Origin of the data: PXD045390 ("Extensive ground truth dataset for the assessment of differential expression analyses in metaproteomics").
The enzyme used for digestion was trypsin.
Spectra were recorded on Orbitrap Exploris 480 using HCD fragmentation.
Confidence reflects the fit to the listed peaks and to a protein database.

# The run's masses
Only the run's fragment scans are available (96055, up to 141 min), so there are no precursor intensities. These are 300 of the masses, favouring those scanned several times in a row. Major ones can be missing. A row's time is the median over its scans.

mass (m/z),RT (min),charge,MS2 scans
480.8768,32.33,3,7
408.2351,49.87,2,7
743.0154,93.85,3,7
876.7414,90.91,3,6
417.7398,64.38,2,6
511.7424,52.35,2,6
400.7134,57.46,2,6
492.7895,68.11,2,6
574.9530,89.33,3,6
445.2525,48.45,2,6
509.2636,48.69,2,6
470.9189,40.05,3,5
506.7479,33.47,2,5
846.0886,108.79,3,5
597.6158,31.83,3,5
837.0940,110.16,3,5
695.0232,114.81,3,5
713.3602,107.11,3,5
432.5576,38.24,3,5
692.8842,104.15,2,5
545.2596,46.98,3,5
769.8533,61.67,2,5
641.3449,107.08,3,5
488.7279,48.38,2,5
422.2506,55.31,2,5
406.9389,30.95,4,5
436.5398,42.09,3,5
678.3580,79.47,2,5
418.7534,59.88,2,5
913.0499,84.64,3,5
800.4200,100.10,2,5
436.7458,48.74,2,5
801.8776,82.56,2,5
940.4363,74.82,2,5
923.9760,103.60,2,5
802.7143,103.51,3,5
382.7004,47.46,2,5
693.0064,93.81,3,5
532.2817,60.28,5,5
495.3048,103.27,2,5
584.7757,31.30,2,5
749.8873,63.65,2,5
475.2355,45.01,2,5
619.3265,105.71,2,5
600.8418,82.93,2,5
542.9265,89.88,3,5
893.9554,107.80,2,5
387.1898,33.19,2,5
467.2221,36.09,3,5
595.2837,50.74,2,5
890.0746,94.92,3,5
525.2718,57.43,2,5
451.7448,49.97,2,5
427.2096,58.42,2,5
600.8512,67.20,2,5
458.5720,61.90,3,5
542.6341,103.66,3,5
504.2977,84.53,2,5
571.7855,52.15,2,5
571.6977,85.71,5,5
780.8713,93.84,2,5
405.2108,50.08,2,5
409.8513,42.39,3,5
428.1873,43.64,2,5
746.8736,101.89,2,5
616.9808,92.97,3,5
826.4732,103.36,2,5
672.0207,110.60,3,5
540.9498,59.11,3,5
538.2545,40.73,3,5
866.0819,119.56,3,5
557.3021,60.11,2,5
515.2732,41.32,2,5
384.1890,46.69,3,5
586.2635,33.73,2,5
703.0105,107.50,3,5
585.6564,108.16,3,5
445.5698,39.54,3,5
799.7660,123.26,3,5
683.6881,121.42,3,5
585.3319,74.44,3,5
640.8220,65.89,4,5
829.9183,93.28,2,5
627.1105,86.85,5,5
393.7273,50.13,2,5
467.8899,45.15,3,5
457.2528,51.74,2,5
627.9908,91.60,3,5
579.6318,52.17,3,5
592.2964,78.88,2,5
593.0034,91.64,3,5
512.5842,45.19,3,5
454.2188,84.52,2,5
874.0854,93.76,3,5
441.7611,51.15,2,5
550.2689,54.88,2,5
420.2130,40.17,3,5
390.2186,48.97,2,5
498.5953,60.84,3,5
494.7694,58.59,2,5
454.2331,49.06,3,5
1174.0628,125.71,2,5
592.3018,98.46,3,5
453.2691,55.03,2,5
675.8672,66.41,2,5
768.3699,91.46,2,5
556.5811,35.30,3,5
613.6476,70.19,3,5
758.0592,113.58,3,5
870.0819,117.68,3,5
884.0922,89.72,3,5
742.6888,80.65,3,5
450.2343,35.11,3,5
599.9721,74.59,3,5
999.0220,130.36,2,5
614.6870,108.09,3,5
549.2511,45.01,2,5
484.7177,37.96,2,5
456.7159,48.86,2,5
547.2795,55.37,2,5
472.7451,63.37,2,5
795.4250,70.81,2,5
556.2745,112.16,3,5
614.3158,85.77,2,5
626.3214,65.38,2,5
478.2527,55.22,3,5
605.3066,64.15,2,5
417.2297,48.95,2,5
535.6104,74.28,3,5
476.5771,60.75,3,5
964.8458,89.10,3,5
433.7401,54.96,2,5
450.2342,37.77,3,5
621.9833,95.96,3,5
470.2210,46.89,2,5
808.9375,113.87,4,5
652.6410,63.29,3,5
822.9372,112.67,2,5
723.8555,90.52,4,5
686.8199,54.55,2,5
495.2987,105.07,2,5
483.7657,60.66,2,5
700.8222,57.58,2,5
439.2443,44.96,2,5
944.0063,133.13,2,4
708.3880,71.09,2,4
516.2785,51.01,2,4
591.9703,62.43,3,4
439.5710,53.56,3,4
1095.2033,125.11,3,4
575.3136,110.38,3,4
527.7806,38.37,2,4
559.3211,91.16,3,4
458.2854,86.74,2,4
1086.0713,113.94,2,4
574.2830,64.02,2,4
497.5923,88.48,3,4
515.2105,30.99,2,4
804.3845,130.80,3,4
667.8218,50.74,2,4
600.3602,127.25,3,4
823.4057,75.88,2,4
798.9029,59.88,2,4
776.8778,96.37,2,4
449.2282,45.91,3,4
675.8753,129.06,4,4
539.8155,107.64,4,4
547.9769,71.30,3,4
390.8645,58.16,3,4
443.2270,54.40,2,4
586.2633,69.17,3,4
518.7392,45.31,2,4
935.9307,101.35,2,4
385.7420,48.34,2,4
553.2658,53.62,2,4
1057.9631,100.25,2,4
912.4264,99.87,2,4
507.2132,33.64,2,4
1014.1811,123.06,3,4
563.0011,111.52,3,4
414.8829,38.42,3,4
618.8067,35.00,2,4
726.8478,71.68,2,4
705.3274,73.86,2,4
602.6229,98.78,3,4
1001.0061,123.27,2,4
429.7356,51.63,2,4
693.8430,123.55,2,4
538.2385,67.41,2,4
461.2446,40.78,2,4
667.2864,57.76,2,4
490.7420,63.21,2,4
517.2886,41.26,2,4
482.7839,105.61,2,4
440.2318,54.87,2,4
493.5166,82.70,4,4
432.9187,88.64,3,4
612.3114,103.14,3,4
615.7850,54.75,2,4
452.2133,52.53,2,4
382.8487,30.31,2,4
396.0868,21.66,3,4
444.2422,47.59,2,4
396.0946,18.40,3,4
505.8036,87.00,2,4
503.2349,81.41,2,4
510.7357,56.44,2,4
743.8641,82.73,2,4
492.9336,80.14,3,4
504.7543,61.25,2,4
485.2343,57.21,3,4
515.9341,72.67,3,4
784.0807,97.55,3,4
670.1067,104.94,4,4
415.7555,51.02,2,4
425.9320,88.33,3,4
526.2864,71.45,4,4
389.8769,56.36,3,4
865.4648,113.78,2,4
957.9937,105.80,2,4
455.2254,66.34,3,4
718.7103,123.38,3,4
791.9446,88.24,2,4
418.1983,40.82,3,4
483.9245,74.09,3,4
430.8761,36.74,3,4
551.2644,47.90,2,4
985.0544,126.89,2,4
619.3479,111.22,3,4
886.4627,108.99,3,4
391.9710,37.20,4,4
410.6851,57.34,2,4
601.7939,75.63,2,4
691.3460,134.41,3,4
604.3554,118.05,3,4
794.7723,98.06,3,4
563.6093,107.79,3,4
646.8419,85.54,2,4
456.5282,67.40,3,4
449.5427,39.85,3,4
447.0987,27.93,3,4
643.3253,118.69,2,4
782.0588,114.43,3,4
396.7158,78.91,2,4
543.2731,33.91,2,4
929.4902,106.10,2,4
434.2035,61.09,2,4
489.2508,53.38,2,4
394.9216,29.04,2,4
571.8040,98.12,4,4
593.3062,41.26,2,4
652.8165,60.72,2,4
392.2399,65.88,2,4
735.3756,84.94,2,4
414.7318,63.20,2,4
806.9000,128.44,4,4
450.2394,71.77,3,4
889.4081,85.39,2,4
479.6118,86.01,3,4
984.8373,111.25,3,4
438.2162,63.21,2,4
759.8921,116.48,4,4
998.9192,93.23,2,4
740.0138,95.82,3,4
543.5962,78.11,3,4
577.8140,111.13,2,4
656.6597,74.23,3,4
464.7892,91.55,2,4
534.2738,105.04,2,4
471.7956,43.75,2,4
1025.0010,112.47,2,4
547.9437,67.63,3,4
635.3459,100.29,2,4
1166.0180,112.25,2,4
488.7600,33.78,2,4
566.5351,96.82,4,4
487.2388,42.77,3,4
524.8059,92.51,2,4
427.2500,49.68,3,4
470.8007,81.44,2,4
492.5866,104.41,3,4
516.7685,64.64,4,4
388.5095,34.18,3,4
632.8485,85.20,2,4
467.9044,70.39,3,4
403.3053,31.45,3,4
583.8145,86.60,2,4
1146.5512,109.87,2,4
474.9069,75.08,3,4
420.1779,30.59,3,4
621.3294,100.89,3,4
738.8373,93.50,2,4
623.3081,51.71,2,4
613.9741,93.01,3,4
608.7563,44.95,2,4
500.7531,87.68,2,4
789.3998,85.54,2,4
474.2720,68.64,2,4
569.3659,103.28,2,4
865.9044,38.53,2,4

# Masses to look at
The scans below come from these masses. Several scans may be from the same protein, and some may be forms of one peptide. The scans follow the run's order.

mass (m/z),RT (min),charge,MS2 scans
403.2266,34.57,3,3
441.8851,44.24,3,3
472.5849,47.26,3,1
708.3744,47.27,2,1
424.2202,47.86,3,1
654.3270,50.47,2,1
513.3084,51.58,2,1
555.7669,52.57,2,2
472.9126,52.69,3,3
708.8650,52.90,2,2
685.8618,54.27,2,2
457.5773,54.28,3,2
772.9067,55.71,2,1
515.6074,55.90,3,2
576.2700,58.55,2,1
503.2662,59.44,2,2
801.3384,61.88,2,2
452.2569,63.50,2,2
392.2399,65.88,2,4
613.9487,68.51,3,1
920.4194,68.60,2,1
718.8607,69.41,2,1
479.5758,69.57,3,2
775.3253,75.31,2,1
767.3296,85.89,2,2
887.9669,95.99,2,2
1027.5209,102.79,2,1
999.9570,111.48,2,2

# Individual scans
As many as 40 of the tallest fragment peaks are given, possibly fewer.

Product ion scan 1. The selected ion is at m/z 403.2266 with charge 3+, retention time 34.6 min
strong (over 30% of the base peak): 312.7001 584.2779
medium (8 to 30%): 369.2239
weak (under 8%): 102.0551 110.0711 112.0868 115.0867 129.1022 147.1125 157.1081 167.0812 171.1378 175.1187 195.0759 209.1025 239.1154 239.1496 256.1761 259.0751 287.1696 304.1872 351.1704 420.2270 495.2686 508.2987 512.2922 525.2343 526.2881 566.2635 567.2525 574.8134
Assigned peaks:
- y5++, 312.7001
- b6, 584.2779
- y3, 369.2239
- b6-NH3, 567.2525
- y10++, 526.2881
- y1-H2O, 157.1081
- y1, 175.1187
- b6-H2O, 566.2635
- int. VR, 256.1761
- R-NH3 immonium, 112.0868
- y4-NH3, 508.2987
- b8++, 420.2270
- y5-NH3++, 304.1872
What it could be:
1) RPGASDVRPPR [good, 90%]

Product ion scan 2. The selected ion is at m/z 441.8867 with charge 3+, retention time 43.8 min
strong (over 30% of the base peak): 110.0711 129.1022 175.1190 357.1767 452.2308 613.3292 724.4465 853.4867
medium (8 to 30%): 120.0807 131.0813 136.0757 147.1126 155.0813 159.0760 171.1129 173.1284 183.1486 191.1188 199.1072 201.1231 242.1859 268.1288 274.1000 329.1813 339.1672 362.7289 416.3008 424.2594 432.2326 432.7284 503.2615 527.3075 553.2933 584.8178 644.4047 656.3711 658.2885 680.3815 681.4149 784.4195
Assigned peaks:
- y1, 175.1190
- y3, 416.3008
- y5, 644.4047
What it could be:
1) M(ox)TAC(cam)AEEVLKR [good, 90%]

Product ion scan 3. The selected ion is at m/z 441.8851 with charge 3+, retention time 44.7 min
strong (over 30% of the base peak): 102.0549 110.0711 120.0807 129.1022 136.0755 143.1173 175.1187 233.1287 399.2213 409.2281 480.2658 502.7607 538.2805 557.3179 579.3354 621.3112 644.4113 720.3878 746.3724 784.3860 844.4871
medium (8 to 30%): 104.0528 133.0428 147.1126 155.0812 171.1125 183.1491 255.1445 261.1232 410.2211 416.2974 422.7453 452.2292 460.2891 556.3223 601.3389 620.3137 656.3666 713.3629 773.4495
The same precursor as scan 2. The peaks in common include scan 2's y1, y3 and y5.
Assigned peaks:
- y1, 175.1187
- y8++, 502.7607
- E immonium, 102.0549
- y7, 844.4871
- y9++, 538.2805
- y5, 644.4113
- y3, 416.2974
- y6, 773.4495
- y7++, 422.7453
- M immonium, 104.0528
- C(cam) immonium, 133.0428
What it could be:
1) M(ox)TAC(cam)AEEVLKR [firm, 99%]
Probably mixed in: DKIEPYVAPHR, 3+, precursor 442.24. Ions: y3 409.2281, y4 480.2658, y5 579.3354, b6 746.3724

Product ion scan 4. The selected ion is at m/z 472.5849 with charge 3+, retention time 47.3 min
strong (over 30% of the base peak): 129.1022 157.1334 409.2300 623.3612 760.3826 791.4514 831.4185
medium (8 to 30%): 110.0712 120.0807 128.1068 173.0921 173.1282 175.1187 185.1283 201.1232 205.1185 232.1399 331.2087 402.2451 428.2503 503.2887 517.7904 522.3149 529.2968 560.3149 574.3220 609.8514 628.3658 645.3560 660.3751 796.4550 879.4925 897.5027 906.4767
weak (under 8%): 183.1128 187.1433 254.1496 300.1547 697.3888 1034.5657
Assigned peaks:
- y4, 402.2451
- y1, 175.1187
- y6, 560.3149
- y3, 331.2087
- y5, 503.2887
- H immonium, 110.0712
- F immonium, 120.0807
- y2, 232.1399
What it could be:
1) FVHTLNGSGTAVGR [good, 90%]
Probably mixed in: LADAANELK, 2+, precursor 472.76. Ions: b2 185.1283, b3 300.1547, y5 574.3220, y6 645.3560, y7 760.3826, y8 831.4185

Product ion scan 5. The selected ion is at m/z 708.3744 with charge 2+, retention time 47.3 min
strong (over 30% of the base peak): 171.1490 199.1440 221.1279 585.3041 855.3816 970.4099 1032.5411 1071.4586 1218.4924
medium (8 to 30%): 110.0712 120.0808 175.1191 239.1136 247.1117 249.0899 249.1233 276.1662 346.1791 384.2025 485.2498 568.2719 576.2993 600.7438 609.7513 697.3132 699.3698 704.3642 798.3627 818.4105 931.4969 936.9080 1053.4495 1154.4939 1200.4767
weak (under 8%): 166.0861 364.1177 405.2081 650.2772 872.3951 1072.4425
Assigned peaks:
- y11, 1032.5411
- y12++, 585.3041
- y10, 931.4969
- y9, 818.4105
- b3, 384.2025
- H immonium, 110.0712
- y12-H2O++, 576.2993
- y8, 704.3642
- p-H2O++, 699.3698
- F immonium, 120.0808
- b4, 485.2498
- y1, 175.1191
What it could be:
1) FVHTLNGSGTAVGR [good, 90%]
Probably mixed in: VVM(ox)TDGTEYETR, 2+, precursor 708.82. Ions: b2 199.1440, y2 276.1662, b3 346.1791, y3 405.2081, y4 568.2719, y5 697.3132, y6 798.3627, y7 855.3816, y8 970.4099, y9 1071.4586, y10 1218.4924

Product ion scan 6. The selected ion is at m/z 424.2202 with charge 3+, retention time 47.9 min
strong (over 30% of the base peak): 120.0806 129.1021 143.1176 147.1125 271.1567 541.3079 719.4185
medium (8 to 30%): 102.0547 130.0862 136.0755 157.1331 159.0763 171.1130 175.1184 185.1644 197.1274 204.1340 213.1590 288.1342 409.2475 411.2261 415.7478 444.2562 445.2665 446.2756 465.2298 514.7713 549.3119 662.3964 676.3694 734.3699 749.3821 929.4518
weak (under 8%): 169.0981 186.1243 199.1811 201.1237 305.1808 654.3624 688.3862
Assigned peaks:
- y1-H2O, 129.1021
- y1, 147.1125
- a2, 185.1644
- y1-NH3, 130.0862
- y9++, 465.2298
- y9, 929.4518
- E immonium, 102.0547
- b4-H2O, 411.2261
- b2, 213.1590
- y2, 204.1340
- y2-H2O, 186.1243
- y6, 654.3624
What it could be:
1) LVESGMAHEIGK [good, 90%]

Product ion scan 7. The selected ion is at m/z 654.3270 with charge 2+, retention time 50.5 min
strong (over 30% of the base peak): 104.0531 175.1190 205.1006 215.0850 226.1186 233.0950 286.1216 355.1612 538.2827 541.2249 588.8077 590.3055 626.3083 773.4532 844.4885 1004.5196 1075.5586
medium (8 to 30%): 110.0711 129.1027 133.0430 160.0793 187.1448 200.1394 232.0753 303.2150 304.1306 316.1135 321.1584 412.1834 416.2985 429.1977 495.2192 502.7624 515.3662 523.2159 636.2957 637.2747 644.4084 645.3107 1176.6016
Compared with scan 3, the neutral mass is about 15.99 Da lighter. Recurring here: that scan's y1, y3, y5, y6, y7, y8++ and y9++.
Assigned peaks:
- y9, 1075.5586
- y7, 844.4885
- y8, 1004.5196
- y9++, 538.2827
- y6, 773.4532
- b3-H2O, 286.1216
- a2, 205.1006
- b2, 233.0950
- y1, 175.1190
- y10++, 588.8077
- M immonium, 104.0531
- b2-H2O, 215.0850
- y8++, 502.7624
- y5, 644.4084
- y10, 1176.6016
- y3, 416.2985
- y4, 515.3662
- int. AC(cam), 232.0753
- int. AEEV, 429.1977
- y2, 303.2150
- b3, 304.1306
- C(cam) immonium, 133.0430
What it could be:
1) MTAC(cam)AEEVLKR [firm, 99%]

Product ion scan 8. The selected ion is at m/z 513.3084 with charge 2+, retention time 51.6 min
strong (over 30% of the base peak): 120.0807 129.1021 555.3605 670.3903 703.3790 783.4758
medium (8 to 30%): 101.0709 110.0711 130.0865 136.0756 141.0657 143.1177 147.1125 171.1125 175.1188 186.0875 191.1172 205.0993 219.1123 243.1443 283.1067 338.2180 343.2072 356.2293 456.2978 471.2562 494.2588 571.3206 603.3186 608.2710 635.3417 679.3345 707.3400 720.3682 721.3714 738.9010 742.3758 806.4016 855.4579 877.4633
Assigned peaks:
- y5, 555.3605
- y6, 670.3903
- y7, 783.4758
- y1, 175.1188
- b5, 471.2562
- b4, 356.2293
- b3, 243.1443
- b4-H2O, 338.2180
What it could be:
1) GGKIDPLIGR [good, 90%]

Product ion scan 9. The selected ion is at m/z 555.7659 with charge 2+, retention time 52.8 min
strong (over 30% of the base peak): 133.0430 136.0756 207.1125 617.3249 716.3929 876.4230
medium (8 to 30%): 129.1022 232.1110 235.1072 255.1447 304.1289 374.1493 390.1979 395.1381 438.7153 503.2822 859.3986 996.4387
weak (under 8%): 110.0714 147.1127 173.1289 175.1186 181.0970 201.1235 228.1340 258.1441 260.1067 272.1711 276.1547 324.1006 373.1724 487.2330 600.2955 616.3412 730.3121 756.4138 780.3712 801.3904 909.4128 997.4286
Assigned peaks:
- a2, 207.1125
- y7, 876.4230
- Y immonium, 136.0756
- y6, 716.3929
- y5, 617.3249
- C(cam) immonium, 133.0430
- b2, 235.1072
- y3, 390.1979
- b3, 395.1381
- int. C(cam)V-CO, 232.1110
- y1-H2O, 129.1022
- y4, 503.2822
- y7-NH3, 859.3986
- int. C(cam)VN, 374.1493
- y7++, 438.7153
- y1, 147.1127
- int. YC(cam), 324.1006
- int. C(cam)V, 260.1067
- y5-NH3, 600.2955
- y3-NH3, 373.1724
- int. NL, 228.1340
- y2, 276.1547
- int. C(cam)VNL, 487.2330
- y2-H2O, 258.1441
What it could be:
1) AYC(cam)VNLNEK [firm, 99%]

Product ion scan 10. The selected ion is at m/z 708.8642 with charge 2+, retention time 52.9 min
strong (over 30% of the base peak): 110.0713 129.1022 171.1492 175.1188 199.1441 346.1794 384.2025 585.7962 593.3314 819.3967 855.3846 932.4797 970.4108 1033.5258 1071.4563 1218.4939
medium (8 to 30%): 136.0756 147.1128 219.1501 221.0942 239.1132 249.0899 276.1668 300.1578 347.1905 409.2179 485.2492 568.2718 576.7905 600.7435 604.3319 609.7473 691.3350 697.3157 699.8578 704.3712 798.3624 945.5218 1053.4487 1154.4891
Against scan 5, this peptide measures about 0.98 Da heavier. The peaks in common include scan 5's b3, b4, y1 and y8. Moved by the same mass, divided by the ion's charge: scan 5's y9 to 819.3967, y10 to 932.4797, y11 to 1033.5258, y12++ to 585.7962.
Assigned peaks:
- y9, 819.3967
- y11, 1033.5258
- y1, 175.1188
- y10, 932.4797
- y12++, 585.7962
- b3, 384.2025
- H immonium, 110.0713
- y8, 704.3712
- y12-H2O++, 576.7905
- p-H2O++, 699.8578
- b4, 485.2492
- a2, 219.1501
What it could be:
1) FVHTLN(deam)GSGTAVGR [good, 90%]

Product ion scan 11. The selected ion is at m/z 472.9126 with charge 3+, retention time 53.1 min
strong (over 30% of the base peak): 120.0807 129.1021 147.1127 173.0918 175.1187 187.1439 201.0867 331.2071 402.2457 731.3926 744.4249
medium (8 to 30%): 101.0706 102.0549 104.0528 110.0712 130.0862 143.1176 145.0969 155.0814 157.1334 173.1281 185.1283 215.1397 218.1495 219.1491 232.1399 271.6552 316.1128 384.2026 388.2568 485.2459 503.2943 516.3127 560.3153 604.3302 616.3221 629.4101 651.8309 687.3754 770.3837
Same neutral mass as scan 10, at another charge and at about the same time. Recurring here: that scan's b3, b4 and y1.
Assigned peaks:
- y4, 402.2457
- y3, 331.2071
- F immonium, 120.0807
- y1, 175.1187
- y2, 232.1399
- H immonium, 110.0712
- y6, 560.3153
- y5, 503.2943
- b3, 384.2026
- y6-H2O++, 271.6552
- a2, 219.1491
- b4, 485.2459
- b7, 770.3837
What it could be:
1) FVHTLN(deam)GSGTAVGR [good, 95%]

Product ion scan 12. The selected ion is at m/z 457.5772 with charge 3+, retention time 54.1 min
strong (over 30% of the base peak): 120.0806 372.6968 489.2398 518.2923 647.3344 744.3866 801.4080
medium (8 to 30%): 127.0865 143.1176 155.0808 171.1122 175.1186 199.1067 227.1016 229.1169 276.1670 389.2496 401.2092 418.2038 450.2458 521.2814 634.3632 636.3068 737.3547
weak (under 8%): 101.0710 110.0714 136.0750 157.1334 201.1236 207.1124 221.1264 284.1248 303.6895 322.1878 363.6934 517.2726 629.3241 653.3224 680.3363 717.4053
Assigned peaks:
- F immonium, 120.0806
- y4, 489.2398
- y5, 636.3068
- y3, 418.2038
- b5, 521.2814
- y6, 737.3547
- y1, 175.1186
- b6, 634.3632
- b4, 450.2458
- H immonium, 110.0714
- b7-H2O, 717.4053
- b3, 322.1878
- a2, 157.1334
- Q immonium, 101.0710
What it could be:
1) ALHQALTFANER [firm, 99%]
Probably mixed in: LGPEEITR, 2+, precursor 457.75. Ions: b2 171.1122, y2 276.1670, y3 389.2496, y4 518.2923, y5 647.3344, y6 744.3866, y7 801.4080

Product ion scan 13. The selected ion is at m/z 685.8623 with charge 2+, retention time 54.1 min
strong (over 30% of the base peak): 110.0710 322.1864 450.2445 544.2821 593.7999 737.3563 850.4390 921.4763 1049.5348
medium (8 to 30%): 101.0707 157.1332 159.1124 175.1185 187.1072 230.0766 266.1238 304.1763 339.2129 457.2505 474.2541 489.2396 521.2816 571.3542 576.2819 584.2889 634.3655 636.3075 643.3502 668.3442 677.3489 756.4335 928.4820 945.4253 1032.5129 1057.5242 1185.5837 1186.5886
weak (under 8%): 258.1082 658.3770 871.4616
Same neutral mass as scan 12, at another charge and at about the same time. The peaks in common include scan 12's b3, b4, b5, b6, y1, y4, y5 and y6.
Assigned peaks:
- y9, 1049.5348
- y8, 921.4763
- y10++, 593.7999
- H immonium, 110.0710
- b3, 322.1864
- y7, 850.4390
- y6, 737.3563
- b4, 450.2445
- int. HQ, 266.1238
- b5, 521.2816
- y5, 636.3075
- p-NH3++, 677.3489
- b3-H2O, 304.1763
- y1, 175.1185
- Q immonium, 101.0707
- y9-NH3, 1032.5129
- b6, 634.3655
- y10, 1186.5886
- y4, 489.2396
- a2, 157.1332
What it could be:
1) ALHQALTFANER [firm, 99%]
Probably mixed in: SVQEGDLVSPGQR, 2+, precursor 686.34. Ions: b2 187.1072, y4 457.2505, y5 544.2821, y6 643.3502, y7 756.4335, y8 871.4616, y9 928.4820, y10 1057.5242, y11 1185.5837

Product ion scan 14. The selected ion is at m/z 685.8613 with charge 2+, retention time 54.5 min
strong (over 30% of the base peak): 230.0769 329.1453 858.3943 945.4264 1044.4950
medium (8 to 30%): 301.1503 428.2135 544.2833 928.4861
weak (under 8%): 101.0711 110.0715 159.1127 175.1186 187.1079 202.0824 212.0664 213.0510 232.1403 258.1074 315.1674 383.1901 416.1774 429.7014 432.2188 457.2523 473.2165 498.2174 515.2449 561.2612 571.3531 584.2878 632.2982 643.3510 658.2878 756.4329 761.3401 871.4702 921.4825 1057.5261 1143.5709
Assigned peaks:
- Q immonium, 101.0711
- y1, 175.1186
- y8, 921.4825
- H immonium, 110.0715
What it could be:
1) ALHQALTFANER [tentative, 60%]
2) none of these [tentative, 40%]
Probably mixed in: DNVVSPEAEAEGR, 2+, precursor 686.82. Ions: b2 230.0769, y2 232.1403, b3 329.1453, b4 428.2135, y4 432.2188, b5 515.2449, y5 561.2612, y6 632.2982, y7 761.3401, y8 858.3943, y9 945.4264, y10 1044.4950, y11 1143.5709

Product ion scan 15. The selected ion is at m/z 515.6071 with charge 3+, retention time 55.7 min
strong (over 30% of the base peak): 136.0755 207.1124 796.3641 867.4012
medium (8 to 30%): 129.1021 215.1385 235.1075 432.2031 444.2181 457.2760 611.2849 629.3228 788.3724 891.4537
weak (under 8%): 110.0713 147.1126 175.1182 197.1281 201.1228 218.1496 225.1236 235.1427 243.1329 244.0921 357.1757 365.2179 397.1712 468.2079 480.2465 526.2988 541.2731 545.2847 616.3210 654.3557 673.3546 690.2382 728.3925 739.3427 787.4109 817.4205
Assigned peaks:
- Y immonium, 136.0755
- y5, 457.2760
- y7, 629.3228
- y9, 891.4537
- y1-H2O, 129.1021
- b4, 444.2181
- y8, 728.3925
- y1, 147.1126
- b6, 654.3557
- b5, 541.2731
- b7, 817.4205
What it could be:
1) SKNNPLYVGDPGVGK [firm, 99%]
Probably mixed in: YAGQMDFAK, 2+, precursor 515.74. Ions: y2 218.1496, b2 235.1075, y3 365.2179, y4 480.2465, y5 611.2849, y6 739.3427, y7 796.3641, y8 867.4012

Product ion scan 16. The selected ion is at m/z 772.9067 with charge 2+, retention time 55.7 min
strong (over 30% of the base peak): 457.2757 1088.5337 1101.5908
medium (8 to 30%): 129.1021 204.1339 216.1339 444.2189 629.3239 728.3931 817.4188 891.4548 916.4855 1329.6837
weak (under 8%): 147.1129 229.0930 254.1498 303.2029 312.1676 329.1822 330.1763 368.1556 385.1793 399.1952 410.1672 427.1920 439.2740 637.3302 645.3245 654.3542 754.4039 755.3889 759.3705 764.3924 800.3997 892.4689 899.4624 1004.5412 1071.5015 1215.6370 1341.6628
Same neutral mass as scan 15, at another charge and at about the same time. Recurring here: scan 15's b4, b6, b7, y1, y5, y7, y8 and y9.
Assigned peaks:
- y5, 457.2757
- b10, 1088.5337
- y11, 1101.5908
- y1-H2O, 129.1021
- y2, 204.1339
- y7, 629.3239
- y8, 728.3931
- y9, 891.4548
- b2, 216.1339
- b4, 444.2189
- b8, 916.4855
- b7, 817.4188
- y13, 1329.6837
- b4-NH3, 427.1920
- b3, 330.1763
- y12, 1215.6370
- b6, 654.3542
- y10, 1004.5412
- int. PLYVGD, 645.3245
- b10-NH3, 1071.5015
- p-NH3++, 764.3924
- b7-NH3, 800.3997
- y1, 147.1129
- b8-NH3, 899.4624
- y3, 303.2029
- b6-NH3, 637.3302
- b3-H2O, 312.1676
- int. PGV, 254.1498
- int. NN, 229.0930
What it could be:
1) SKNNPLYVGDPGVGK [firm, 99%]

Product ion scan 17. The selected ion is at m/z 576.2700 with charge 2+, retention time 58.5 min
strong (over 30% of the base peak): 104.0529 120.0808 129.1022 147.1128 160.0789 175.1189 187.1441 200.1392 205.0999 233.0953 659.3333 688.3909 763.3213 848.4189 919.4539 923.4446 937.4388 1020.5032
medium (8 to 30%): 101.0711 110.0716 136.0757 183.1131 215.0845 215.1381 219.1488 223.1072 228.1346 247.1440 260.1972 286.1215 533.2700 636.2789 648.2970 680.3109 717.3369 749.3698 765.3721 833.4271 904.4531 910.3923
Compared with scan 7, this peptide measures about 156.11 Da lighter. Shared peaks include scan 7's b2. Moved by the same mass: scan 7's y7 to 688.3909 (y6 here), y8 to 848.4189 (y7 here), y9 to 919.4539 (y8 here), y10 to 1020.5032 (y9 here).
Assigned peaks:
- y8, 919.4539
- a2, 205.0999
- M immonium, 104.0529
- y7, 848.4189
- y9, 1020.5032
- y1-H2O, 129.1022
- y6, 688.3909
- b2, 233.0953
- y1, 147.1128
- b2-H2O, 215.0845
- b3-H2O, 286.1215
- y2, 260.1972
What it could be:
1) MTAC(cam)AEEVLK [good, 90%]

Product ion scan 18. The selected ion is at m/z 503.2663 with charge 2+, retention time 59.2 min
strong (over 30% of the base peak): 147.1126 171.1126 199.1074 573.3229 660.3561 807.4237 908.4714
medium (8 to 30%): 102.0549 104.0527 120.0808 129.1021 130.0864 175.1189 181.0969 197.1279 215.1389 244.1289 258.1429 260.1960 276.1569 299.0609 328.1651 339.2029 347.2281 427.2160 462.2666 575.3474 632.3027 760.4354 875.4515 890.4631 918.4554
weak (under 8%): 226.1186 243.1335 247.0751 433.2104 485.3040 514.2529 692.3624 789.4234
Assigned peaks:
- y8, 908.4714
- y7, 807.4237
- a2, 171.1126
- y5, 573.3229
- b2, 199.1074
- y6, 660.3561
- y1, 147.1126
- y1-H2O, 129.1021
- b2-H2O, 181.0969
- F immonium, 120.0808
- int. LE-CO, 215.1389
- E immonium, 102.0549
- y1-NH3, 130.0864
- b3-H2O, 328.1651
- y8-H2O, 890.4631
- y2, 276.1569
- y2-H2O, 258.1429
- int. PSLE, 427.2160
- int. LE, 243.1335
- b4, 433.2104
What it could be:
1) PTFSPSLEK [firm, 99%]
Probably mixed in: MDGGALSISR, 2+, precursor 503.75. Ions: y1 175.1189, b2 247.0751, y4 462.2666, y5 575.3474, y8 760.4354, y9 875.4515

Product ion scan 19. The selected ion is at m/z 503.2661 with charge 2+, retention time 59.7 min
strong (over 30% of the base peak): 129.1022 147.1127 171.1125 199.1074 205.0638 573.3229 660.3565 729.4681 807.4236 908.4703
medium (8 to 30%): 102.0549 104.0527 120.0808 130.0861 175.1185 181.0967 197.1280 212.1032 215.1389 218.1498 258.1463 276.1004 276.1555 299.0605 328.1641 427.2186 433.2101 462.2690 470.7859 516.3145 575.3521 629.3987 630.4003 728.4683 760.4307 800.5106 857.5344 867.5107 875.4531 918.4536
The same precursor as scan 18 and at about the same time. The peaks in common include that scan's b2, b4, y1, y2, y5, y6, y7 and y8.
Assigned peaks:
- y7, 807.4236
- y8, 908.4703
- a2, 171.1125
- y5, 573.3229
- b2, 199.1074
- y6, 660.3565
- y1, 147.1127
- y1-H2O, 129.1022
- b2-H2O, 181.0967
- F immonium, 120.0808
- E immonium, 102.0549
- y1-NH3, 130.0861
- int. PSLE, 427.2186
- b3-H2O, 328.1641
- y2-H2O, 258.1463
- y2, 276.1555
- b4, 433.2101
What it could be:
1) PTFSPSLEK [firm, 99%]
Probably mixed in: M(ox)GAVLANIAK, 2+, precursor 502.28. Ions: b2 205.0638, y2 218.1498, b3 276.1004, y5 516.3145, y6 629.3987, y7 728.4683

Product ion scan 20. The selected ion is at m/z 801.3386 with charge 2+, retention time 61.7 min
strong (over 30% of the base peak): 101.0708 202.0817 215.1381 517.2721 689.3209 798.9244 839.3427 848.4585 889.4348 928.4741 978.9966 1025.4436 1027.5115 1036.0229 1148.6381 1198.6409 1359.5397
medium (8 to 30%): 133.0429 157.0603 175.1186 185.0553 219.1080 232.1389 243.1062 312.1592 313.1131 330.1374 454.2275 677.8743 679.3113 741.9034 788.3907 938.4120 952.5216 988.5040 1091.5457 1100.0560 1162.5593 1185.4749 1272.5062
Assigned peaks:
- y7, 839.3427
- Q immonium, 101.0708
- y9, 1025.4436
- a2, 215.1381
- y12, 1359.5397
- y6, 679.3113
- y10, 1185.4749
- y8, 938.4120
- y11, 1272.5062
- y1, 175.1186
- y2, 232.1389
- C(cam) immonium, 133.0429
What it could be:
1) EISSC(cam)SVC(cam)GDFQGR [firm, 99%]
Probably mixed in: SNQNTC(cam)VNQRPLVTVGDEVNR, 3+, precursor 800.73. Ions: b2 202.0817, b3 330.1374, y4 517.2721, y6 689.3209, y7 788.3907, y8 889.4348, y9 988.5040, y11 1198.6409

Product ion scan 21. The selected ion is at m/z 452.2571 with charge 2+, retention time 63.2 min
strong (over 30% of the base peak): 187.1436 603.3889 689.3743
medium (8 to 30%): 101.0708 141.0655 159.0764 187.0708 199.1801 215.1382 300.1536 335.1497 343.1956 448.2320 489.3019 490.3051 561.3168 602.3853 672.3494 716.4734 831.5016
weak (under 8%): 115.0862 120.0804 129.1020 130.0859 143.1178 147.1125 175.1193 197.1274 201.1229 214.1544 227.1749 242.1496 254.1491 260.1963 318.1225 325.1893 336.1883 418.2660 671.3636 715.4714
Assigned peaks:
- a2, 187.1436
- y5, 689.3743
- y4, 561.3168
- b2, 215.1382
- Q immonium, 101.0708
- y3, 448.2320
- y5-NH3, 672.3494
- b3, 343.1956
- int. IL-CO, 199.1801
- y2, 335.1497
- y1, 175.1193
- b3-H2O, 325.1893
- int. IQ, 242.1496
- b2-H2O, 197.1274
- int. IL, 227.1749
- int. IQ-CO, 214.1544
- y2-NH3, 318.1225
What it could be:
1) TIQILC(cam)R [firm, 99%]
Probably mixed in: ADIIAGTIK, 2+, precursor 451.27. Ions: y1 147.1125, b2 187.0708, y2 260.1963, b3 300.1536, y4 418.2660, y5 489.3019, y6 602.3853, y7 715.4714

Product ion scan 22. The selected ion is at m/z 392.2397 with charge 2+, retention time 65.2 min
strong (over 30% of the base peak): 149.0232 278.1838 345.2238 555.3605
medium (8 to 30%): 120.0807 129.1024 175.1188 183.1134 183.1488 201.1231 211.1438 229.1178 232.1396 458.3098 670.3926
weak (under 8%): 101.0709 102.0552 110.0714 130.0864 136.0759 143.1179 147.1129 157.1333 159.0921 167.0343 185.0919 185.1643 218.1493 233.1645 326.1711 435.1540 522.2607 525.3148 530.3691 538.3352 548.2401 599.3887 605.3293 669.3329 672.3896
Compared with scan 8, the neutral mass is about 242.14 Da lighter. Recurring here: that scan's y1, y5 and y6. Shifted by that mass: that scan's b5 to 229.1178 (b2 here).
Assigned peaks:
- y5, 555.3605
- y5++, 278.1838
- y3, 345.2238
- y4, 458.3098
- b2, 229.1178
- a2, 201.1231
- int. PL-CO, 183.1488
- y6, 670.3926
- int. PL, 211.1438
- y1, 175.1188
- y2, 232.1396
- b3, 326.1711
- y5-NH3, 538.3352
What it could be:
1) IDPLIGR [good, 95%]

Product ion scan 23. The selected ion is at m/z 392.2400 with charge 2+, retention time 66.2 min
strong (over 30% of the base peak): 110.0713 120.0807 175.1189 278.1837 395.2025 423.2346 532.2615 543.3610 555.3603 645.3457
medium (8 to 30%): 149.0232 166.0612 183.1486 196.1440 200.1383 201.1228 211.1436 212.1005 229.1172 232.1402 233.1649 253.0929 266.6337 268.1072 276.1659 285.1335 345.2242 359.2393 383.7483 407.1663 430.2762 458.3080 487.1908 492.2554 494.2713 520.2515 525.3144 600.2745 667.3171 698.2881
The same precursor as scan 22. Recurring here: that scan's b2, y1, y2, y3, y4, y5 and y5++.
Assigned peaks:
- y5, 555.3603
- y1, 175.1189
- y5++, 278.1837
- y3, 345.2242
- a2, 201.1228
- y4, 458.3080
- b2, 229.1172
- y2, 232.1402
What it could be:
1) IDPLIGR [good, 95%]
Probably mixed in: LFHDSPNILHYGR, 4+, precursor 392.95. Ions: y3 395.2025, y4 532.2615, b5 600.2745, y5 645.3457

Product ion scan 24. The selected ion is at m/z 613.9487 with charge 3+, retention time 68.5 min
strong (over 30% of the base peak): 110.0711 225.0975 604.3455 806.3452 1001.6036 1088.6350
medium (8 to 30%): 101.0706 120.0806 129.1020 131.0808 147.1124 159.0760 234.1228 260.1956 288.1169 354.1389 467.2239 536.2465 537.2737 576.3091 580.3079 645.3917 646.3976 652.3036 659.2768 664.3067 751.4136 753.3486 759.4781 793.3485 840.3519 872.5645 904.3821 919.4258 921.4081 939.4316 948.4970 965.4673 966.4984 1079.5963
Assigned peaks:
- H immonium, 110.0711
- b7, 806.3452
- y6, 793.3485
- F immonium, 120.0806
- y7, 921.4081
- y5, 664.3067
- Q immonium, 101.0706
- b6, 659.2768
- y7-NH3, 904.3821
- b3, 354.1389
- y4, 536.2465
- b8, 919.4258
What it could be:
1) ESHAAYFLQEQEMTR [firm, 99%]

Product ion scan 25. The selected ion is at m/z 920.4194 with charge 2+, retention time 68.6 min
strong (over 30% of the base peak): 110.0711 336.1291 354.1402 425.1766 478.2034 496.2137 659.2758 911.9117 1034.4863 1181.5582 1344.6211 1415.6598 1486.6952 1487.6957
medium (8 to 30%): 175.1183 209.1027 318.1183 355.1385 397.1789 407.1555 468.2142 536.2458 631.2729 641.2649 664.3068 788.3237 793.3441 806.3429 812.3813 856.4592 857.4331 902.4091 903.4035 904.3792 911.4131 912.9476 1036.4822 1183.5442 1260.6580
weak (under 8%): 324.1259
The same neutral mass as scan 24, in a different charge state and at about the same time. Shared peaks include scan 24's b3, b6, b7, y4, y5 and y6.
Assigned peaks:
- y11, 1415.6598
- y9, 1181.5582
- y10, 1344.6211
- b5, 496.2137
- b3, 354.1402
- b4, 425.1766
- y12 isotope, 1487.6957
- y12, 1486.6952
- y8, 1034.4863
- b3-H2O, 336.1291
- H immonium, 110.0711
- b6, 659.2758
- p-NH3++, 911.9117
- b5-H2O, 478.2034
- y13++, 812.3813
- p-H2O++, 911.4131
- b7, 806.3429
- y5, 664.3068
- y6, 793.3441
- int. HA, 209.1027
- y1, 175.1183
- y7-H2O, 903.4035
- b6-H2O, 641.2649
- y7-NH3, 904.3792
- a4, 397.1789
- y4, 536.2458
What it could be:
1) ESHAAYFLQEQEMTR [firm, 99%]

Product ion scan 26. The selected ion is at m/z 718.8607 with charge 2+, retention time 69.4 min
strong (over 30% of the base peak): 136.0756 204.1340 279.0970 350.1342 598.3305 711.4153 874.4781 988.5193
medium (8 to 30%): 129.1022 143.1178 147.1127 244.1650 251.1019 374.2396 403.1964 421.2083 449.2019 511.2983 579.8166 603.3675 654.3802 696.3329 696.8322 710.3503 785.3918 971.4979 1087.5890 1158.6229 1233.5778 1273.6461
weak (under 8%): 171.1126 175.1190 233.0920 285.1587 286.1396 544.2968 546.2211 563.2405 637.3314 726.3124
Assigned peaks:
- y9, 988.5193
- b3, 350.1342
- b2, 279.0970
- y6, 598.3305
- Y immonium, 136.0756
- y8, 874.4781
- y7, 711.4153
- y2, 204.1340
- y10, 1087.5890
- a4, 421.2083
- y4, 374.2396
- a2, 251.1019
- y5, 511.2983
- y11, 1158.6229
- y1-H2O, 129.1022
- y11++, 579.8166
- y1, 147.1127
- int. AV-CO, 143.1178
- b4, 449.2019
- y9-NH3, 971.4979
- b11, 1233.5778
- y12, 1273.6461
- p-NH3++, 710.3503
- y10++, 544.2968
- y12++, 637.3314
- b6, 726.3124
- int. AV, 171.1126
- b5, 563.2405
- int. DAV, 286.1396
- b5-NH3, 546.2211
What it could be:
1) YDAVNYISHGIGK [firm, 99%]

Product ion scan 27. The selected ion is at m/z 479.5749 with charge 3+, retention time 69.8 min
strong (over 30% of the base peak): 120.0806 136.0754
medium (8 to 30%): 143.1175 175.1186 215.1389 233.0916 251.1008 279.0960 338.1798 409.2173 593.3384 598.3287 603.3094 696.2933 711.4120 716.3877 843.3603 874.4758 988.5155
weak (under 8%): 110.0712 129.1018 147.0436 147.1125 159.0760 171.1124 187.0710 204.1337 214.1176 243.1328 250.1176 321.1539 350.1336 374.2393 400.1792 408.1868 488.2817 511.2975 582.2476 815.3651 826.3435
The same neutral mass as scan 26, in a different charge state and at about the same time. The peaks in common include that scan's y1, y2, y4, y5, y6, y7, y8 and y9.
Assigned peaks:
- Y immonium, 136.0754
- b2, 279.0960
- y6, 598.3287
- y7, 711.4120
- y9, 988.5155
- int. AV-CO, 143.1175
- a2, 251.1008
- int. ISH, 338.1798
- y8, 874.4758
- int. DA, 187.0710
- y2, 204.1337
- y1-H2O, 129.1018
- b3, 350.1336
- y4, 374.2393
- H immonium, 110.0712
- int. AV, 171.1124
- int. VN, 214.1176
- y5, 511.2975
- y1, 147.1125
- int. DA-CO, 159.0760
- int. DAVN, 400.1792
What it could be:
1) YDAVNYISHGIGK [firm, 99%]

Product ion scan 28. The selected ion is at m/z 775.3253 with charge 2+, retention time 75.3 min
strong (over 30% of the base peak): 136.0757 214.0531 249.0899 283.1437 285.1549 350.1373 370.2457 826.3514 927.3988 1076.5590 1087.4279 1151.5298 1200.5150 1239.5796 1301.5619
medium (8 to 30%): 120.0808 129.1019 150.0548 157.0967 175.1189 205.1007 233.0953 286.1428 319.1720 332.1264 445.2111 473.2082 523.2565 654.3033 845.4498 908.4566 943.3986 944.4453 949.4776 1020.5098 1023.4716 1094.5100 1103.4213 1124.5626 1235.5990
Assigned peaks:
- y10, 1087.4279
- y12, 1301.5619
- y9, 927.3988
- b2, 249.0899
- b3, 350.1373
- y11, 1200.5150
- y8, 826.3514
- y1, 175.1189
- y6, 654.3033
- b3-H2O, 332.1264
- y3, 319.1720
- b4-H2O, 445.2111
- F immonium, 120.0808
- y5, 523.2565
What it could be:
1) TM(ox)TLC(cam)TGDMGFGSR [firm, 99%]

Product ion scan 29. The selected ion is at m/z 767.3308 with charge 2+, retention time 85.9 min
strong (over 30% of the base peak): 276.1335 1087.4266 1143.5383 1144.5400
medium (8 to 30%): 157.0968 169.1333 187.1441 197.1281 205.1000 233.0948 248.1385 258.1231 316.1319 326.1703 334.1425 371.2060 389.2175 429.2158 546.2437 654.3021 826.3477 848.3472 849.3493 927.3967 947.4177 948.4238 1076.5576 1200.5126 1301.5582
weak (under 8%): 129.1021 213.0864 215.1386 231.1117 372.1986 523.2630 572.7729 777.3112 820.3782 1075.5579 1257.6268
Against scan 28, the neutral mass is about 15.99 Da lighter. The peaks in common include scan 28's y5, y6, y8, y9, y10, y11 and y12. Shifted by that mass: scan 28's b2 to 233.0948, b3 to 334.1425.
Assigned peaks:
- y10, 1087.4266
- y9, 927.3967
- a2, 205.1000
- y8, 826.3477
- y12, 1301.5582
- b2, 233.0948
- y11, 1200.5126
- b3, 334.1425
- b3-H2O, 316.1319
- y6, 654.3021
- b4-H2O, 429.2158
- y5, 523.2630
What it could be:
1) TMTLC(cam)TGDMGFGSR [firm, 98%]
Probably mixed in: QFIPVVAAC(cam)PGC(cam)GR, 2+, precursor 766.37. Ions: b2 276.1335, b3 389.2175, y5 546.2437, y7 777.3112, y8 848.3472, y9 947.4177, y11 1143.5383

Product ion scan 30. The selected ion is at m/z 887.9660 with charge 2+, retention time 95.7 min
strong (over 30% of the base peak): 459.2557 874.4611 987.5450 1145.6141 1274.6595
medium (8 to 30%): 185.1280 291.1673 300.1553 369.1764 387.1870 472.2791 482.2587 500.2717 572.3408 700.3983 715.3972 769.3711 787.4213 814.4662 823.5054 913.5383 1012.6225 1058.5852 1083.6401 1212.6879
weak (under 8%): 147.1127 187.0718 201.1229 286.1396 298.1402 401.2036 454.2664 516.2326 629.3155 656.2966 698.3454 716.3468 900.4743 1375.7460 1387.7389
Assigned peaks:
- y5, 459.2557
- y10, 874.4611
- y11, 987.5450
- y14, 1274.6595
- y13, 1145.6141
- b4, 387.1870
- y12, 1058.5852
- b4-H2O, 369.1764
- y8, 700.3983
- b3, 300.1553
- b8-H2O, 769.3711
- y6, 572.3408
- a5, 472.2791
- b5, 500.2717
- b5-H2O, 482.2587
- b2, 185.1280
- y3, 291.1673
- b6, 629.3155
- b7, 716.3468
- y15, 1387.7389
- y1, 147.1127
- int. SI, 201.1229
- int. IESA, 401.2036
- int. AD, 187.0718
- b9, 900.4743
What it could be:
1) LADSIESAISSGALPAGSK at M+1 [firm, 99%]

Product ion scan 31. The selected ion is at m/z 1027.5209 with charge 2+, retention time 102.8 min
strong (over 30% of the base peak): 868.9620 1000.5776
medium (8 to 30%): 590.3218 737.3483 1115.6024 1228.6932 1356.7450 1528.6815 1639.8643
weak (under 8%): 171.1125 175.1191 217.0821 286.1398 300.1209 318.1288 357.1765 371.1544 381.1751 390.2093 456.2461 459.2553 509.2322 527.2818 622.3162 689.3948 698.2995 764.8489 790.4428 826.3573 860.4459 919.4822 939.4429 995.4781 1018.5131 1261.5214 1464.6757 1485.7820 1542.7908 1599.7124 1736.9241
Assigned peaks:
- y17++, 868.9620
- y10, 1000.5776
- y16, 1639.8643
- y11, 1115.6024
- y13, 1356.7450
- y6, 590.3218
- y12, 1228.6932
- y18++, 919.4822
- b2, 217.0821
- b7, 698.2995
- int. PPGE, 381.1751
- b9, 939.4429
- b8, 826.3573
- b3, 318.1288
- y4, 390.2093
- y8, 790.4428
- int. PPGEQI, 622.3162
- y17, 1736.9241
- int. LG, 171.1125
- p-H2O++, 1018.5131
- y7, 689.3948
- y1, 175.1191
- int. PPGEQ, 509.2322
- y17-NH3++, 860.4459
- b3-H2O, 300.1209
- y14, 1485.7820
What it could be:
1) SETPPGEQIDPLTVSLGGTR [firm, 99%]
Probably mixed in: ADVAVAPGIGFGEM(ox)GDDYVR, 2+, precursor 1027.98. Ions: b3 286.1398, b4 357.1765, b5 456.2461, b6 527.2818, y11 1261.5214, y14 1528.6815, y15 1599.7124

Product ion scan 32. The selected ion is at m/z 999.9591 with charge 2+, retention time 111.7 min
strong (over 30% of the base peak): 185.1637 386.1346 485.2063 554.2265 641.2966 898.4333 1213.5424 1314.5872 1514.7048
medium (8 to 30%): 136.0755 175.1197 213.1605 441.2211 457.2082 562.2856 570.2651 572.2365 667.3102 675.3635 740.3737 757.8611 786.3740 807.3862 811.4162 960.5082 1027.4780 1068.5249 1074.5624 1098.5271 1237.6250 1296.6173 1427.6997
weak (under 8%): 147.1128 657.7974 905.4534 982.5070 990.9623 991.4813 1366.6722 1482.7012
Assigned peaks:
- y12, 1314.5872
- b5-H2O, 554.2265
- b3, 386.1346
- y14, 1514.7048
- b4, 485.2063
- int. LV-CO, 185.1637
- y8, 898.4333
- y11, 1213.5424
- y5, 641.2966
- y10, 1098.5271
- a4, 457.2082
- b5, 572.2365
- y9, 1027.4780
- int. LV, 213.1605
- b6-H2O, 667.3102
- y13, 1427.6997
- y1, 175.1197
- y6, 740.3737
- y7, 811.4162
- y4, 570.2651
- y3, 441.2211
- y14++, 757.8611
- b7, 786.3740
- y15++, 807.3862
- p-H2O++, 990.9623
- y12++, 657.7974
What it could be:
1) C(pyrocam)ELVSITDAESAVAEHER [fair, 70%]
2) none of these [speculative, 30%]

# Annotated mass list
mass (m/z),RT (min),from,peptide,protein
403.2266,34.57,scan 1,RPGASDVRPPR,clpA
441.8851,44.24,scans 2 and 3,M(ox)TAC(cam)AEEVLKR,serS
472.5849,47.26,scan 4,FVHTLNGSGTAVGR,serS
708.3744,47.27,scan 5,FVHTLNGSGTAVGR,serS
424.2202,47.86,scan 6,LVESGMAHEIGK,GntR family transcriptional regulator (Q1MG25)
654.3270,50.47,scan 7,MTAC(cam)AEEVLKR,serS
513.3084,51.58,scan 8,GGKIDPLIGR,clpA
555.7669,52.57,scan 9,AYC(cam)VNLNEK,clpA
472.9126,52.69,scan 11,FVHTLN(deam)GSGTAVGR,serS
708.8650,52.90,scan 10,FVHTLN(deam)GSGTAVGR,serS
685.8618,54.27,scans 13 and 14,ALHQALTFANER,clpA
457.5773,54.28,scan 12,ALHQALTFANER,clpA
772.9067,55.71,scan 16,SKNNPLYVGDPGVGK,clpA
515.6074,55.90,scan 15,SKNNPLYVGDPGVGK,clpA
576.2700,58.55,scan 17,MTAC(cam)AEEVLK,serS
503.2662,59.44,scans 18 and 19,PTFSPSLEK,clpA
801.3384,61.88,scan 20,EISSC(cam)SVC(cam)GDFQGR,serS
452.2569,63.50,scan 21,TIQILC(cam)R,clpA
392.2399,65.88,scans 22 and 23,IDPLIGR,clpA
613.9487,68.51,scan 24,ESHAAYFLQEQEMTR,clpA
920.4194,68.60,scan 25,ESHAAYFLQEQEMTR,clpA
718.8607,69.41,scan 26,YDAVNYISHGIGK,clpA
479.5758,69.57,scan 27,YDAVNYISHGIGK,clpA
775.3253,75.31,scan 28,TM(ox)TLC(cam)TGDMGFGSR,serS
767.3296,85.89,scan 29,TMTLC(cam)TGDMGFGSR,serS
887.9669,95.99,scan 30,LADSIESAISSGALPAGSK at M+1,GntR family transcriptional regulator (Q1MG25)
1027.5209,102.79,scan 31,SETPPGEQIDPLTVSLGGTR,GntR family transcriptional regulator (Q1MG25)
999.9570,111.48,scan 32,C(pyrocam)ELVSITDAESAVAEHER (uncertain),"serS, if the peptide is right"

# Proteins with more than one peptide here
- Scans 1, 8, 9, 12, 13, 15, 16, 18, 19, 21, 22, 23, 24, 25, 26 and 27: 10 peptides of ATP-dependent Clp protease ATP-binding subunit (clpA, Q1MH62, Rhizobium johnstonii). These scans cover residues 2-22, 118-156, 187-195, 198-207, 214-220 and 222-236 of its 830 residues. Scan 14 may belong here too.
- Scans 2, 3, 4, 5, 7, 10, 11, 17, 20, 28 and 29: 5 peptides of Serine--tRNA ligase (serS, Q1MHM2, Rhizobium johnstonii). These scans cover residues 302-312, 319-332, 349-362 and 378-391 of its 427 residues. Scan 32 may belong here too.
- Scans 6, 30 and 31: 3 peptides of GntR family transcriptional regulator (RL2610, Q1MG25, Rhizobium johnstonii). These scans cover residues 19-37, 82-101 and 353-364 of its 472 residues.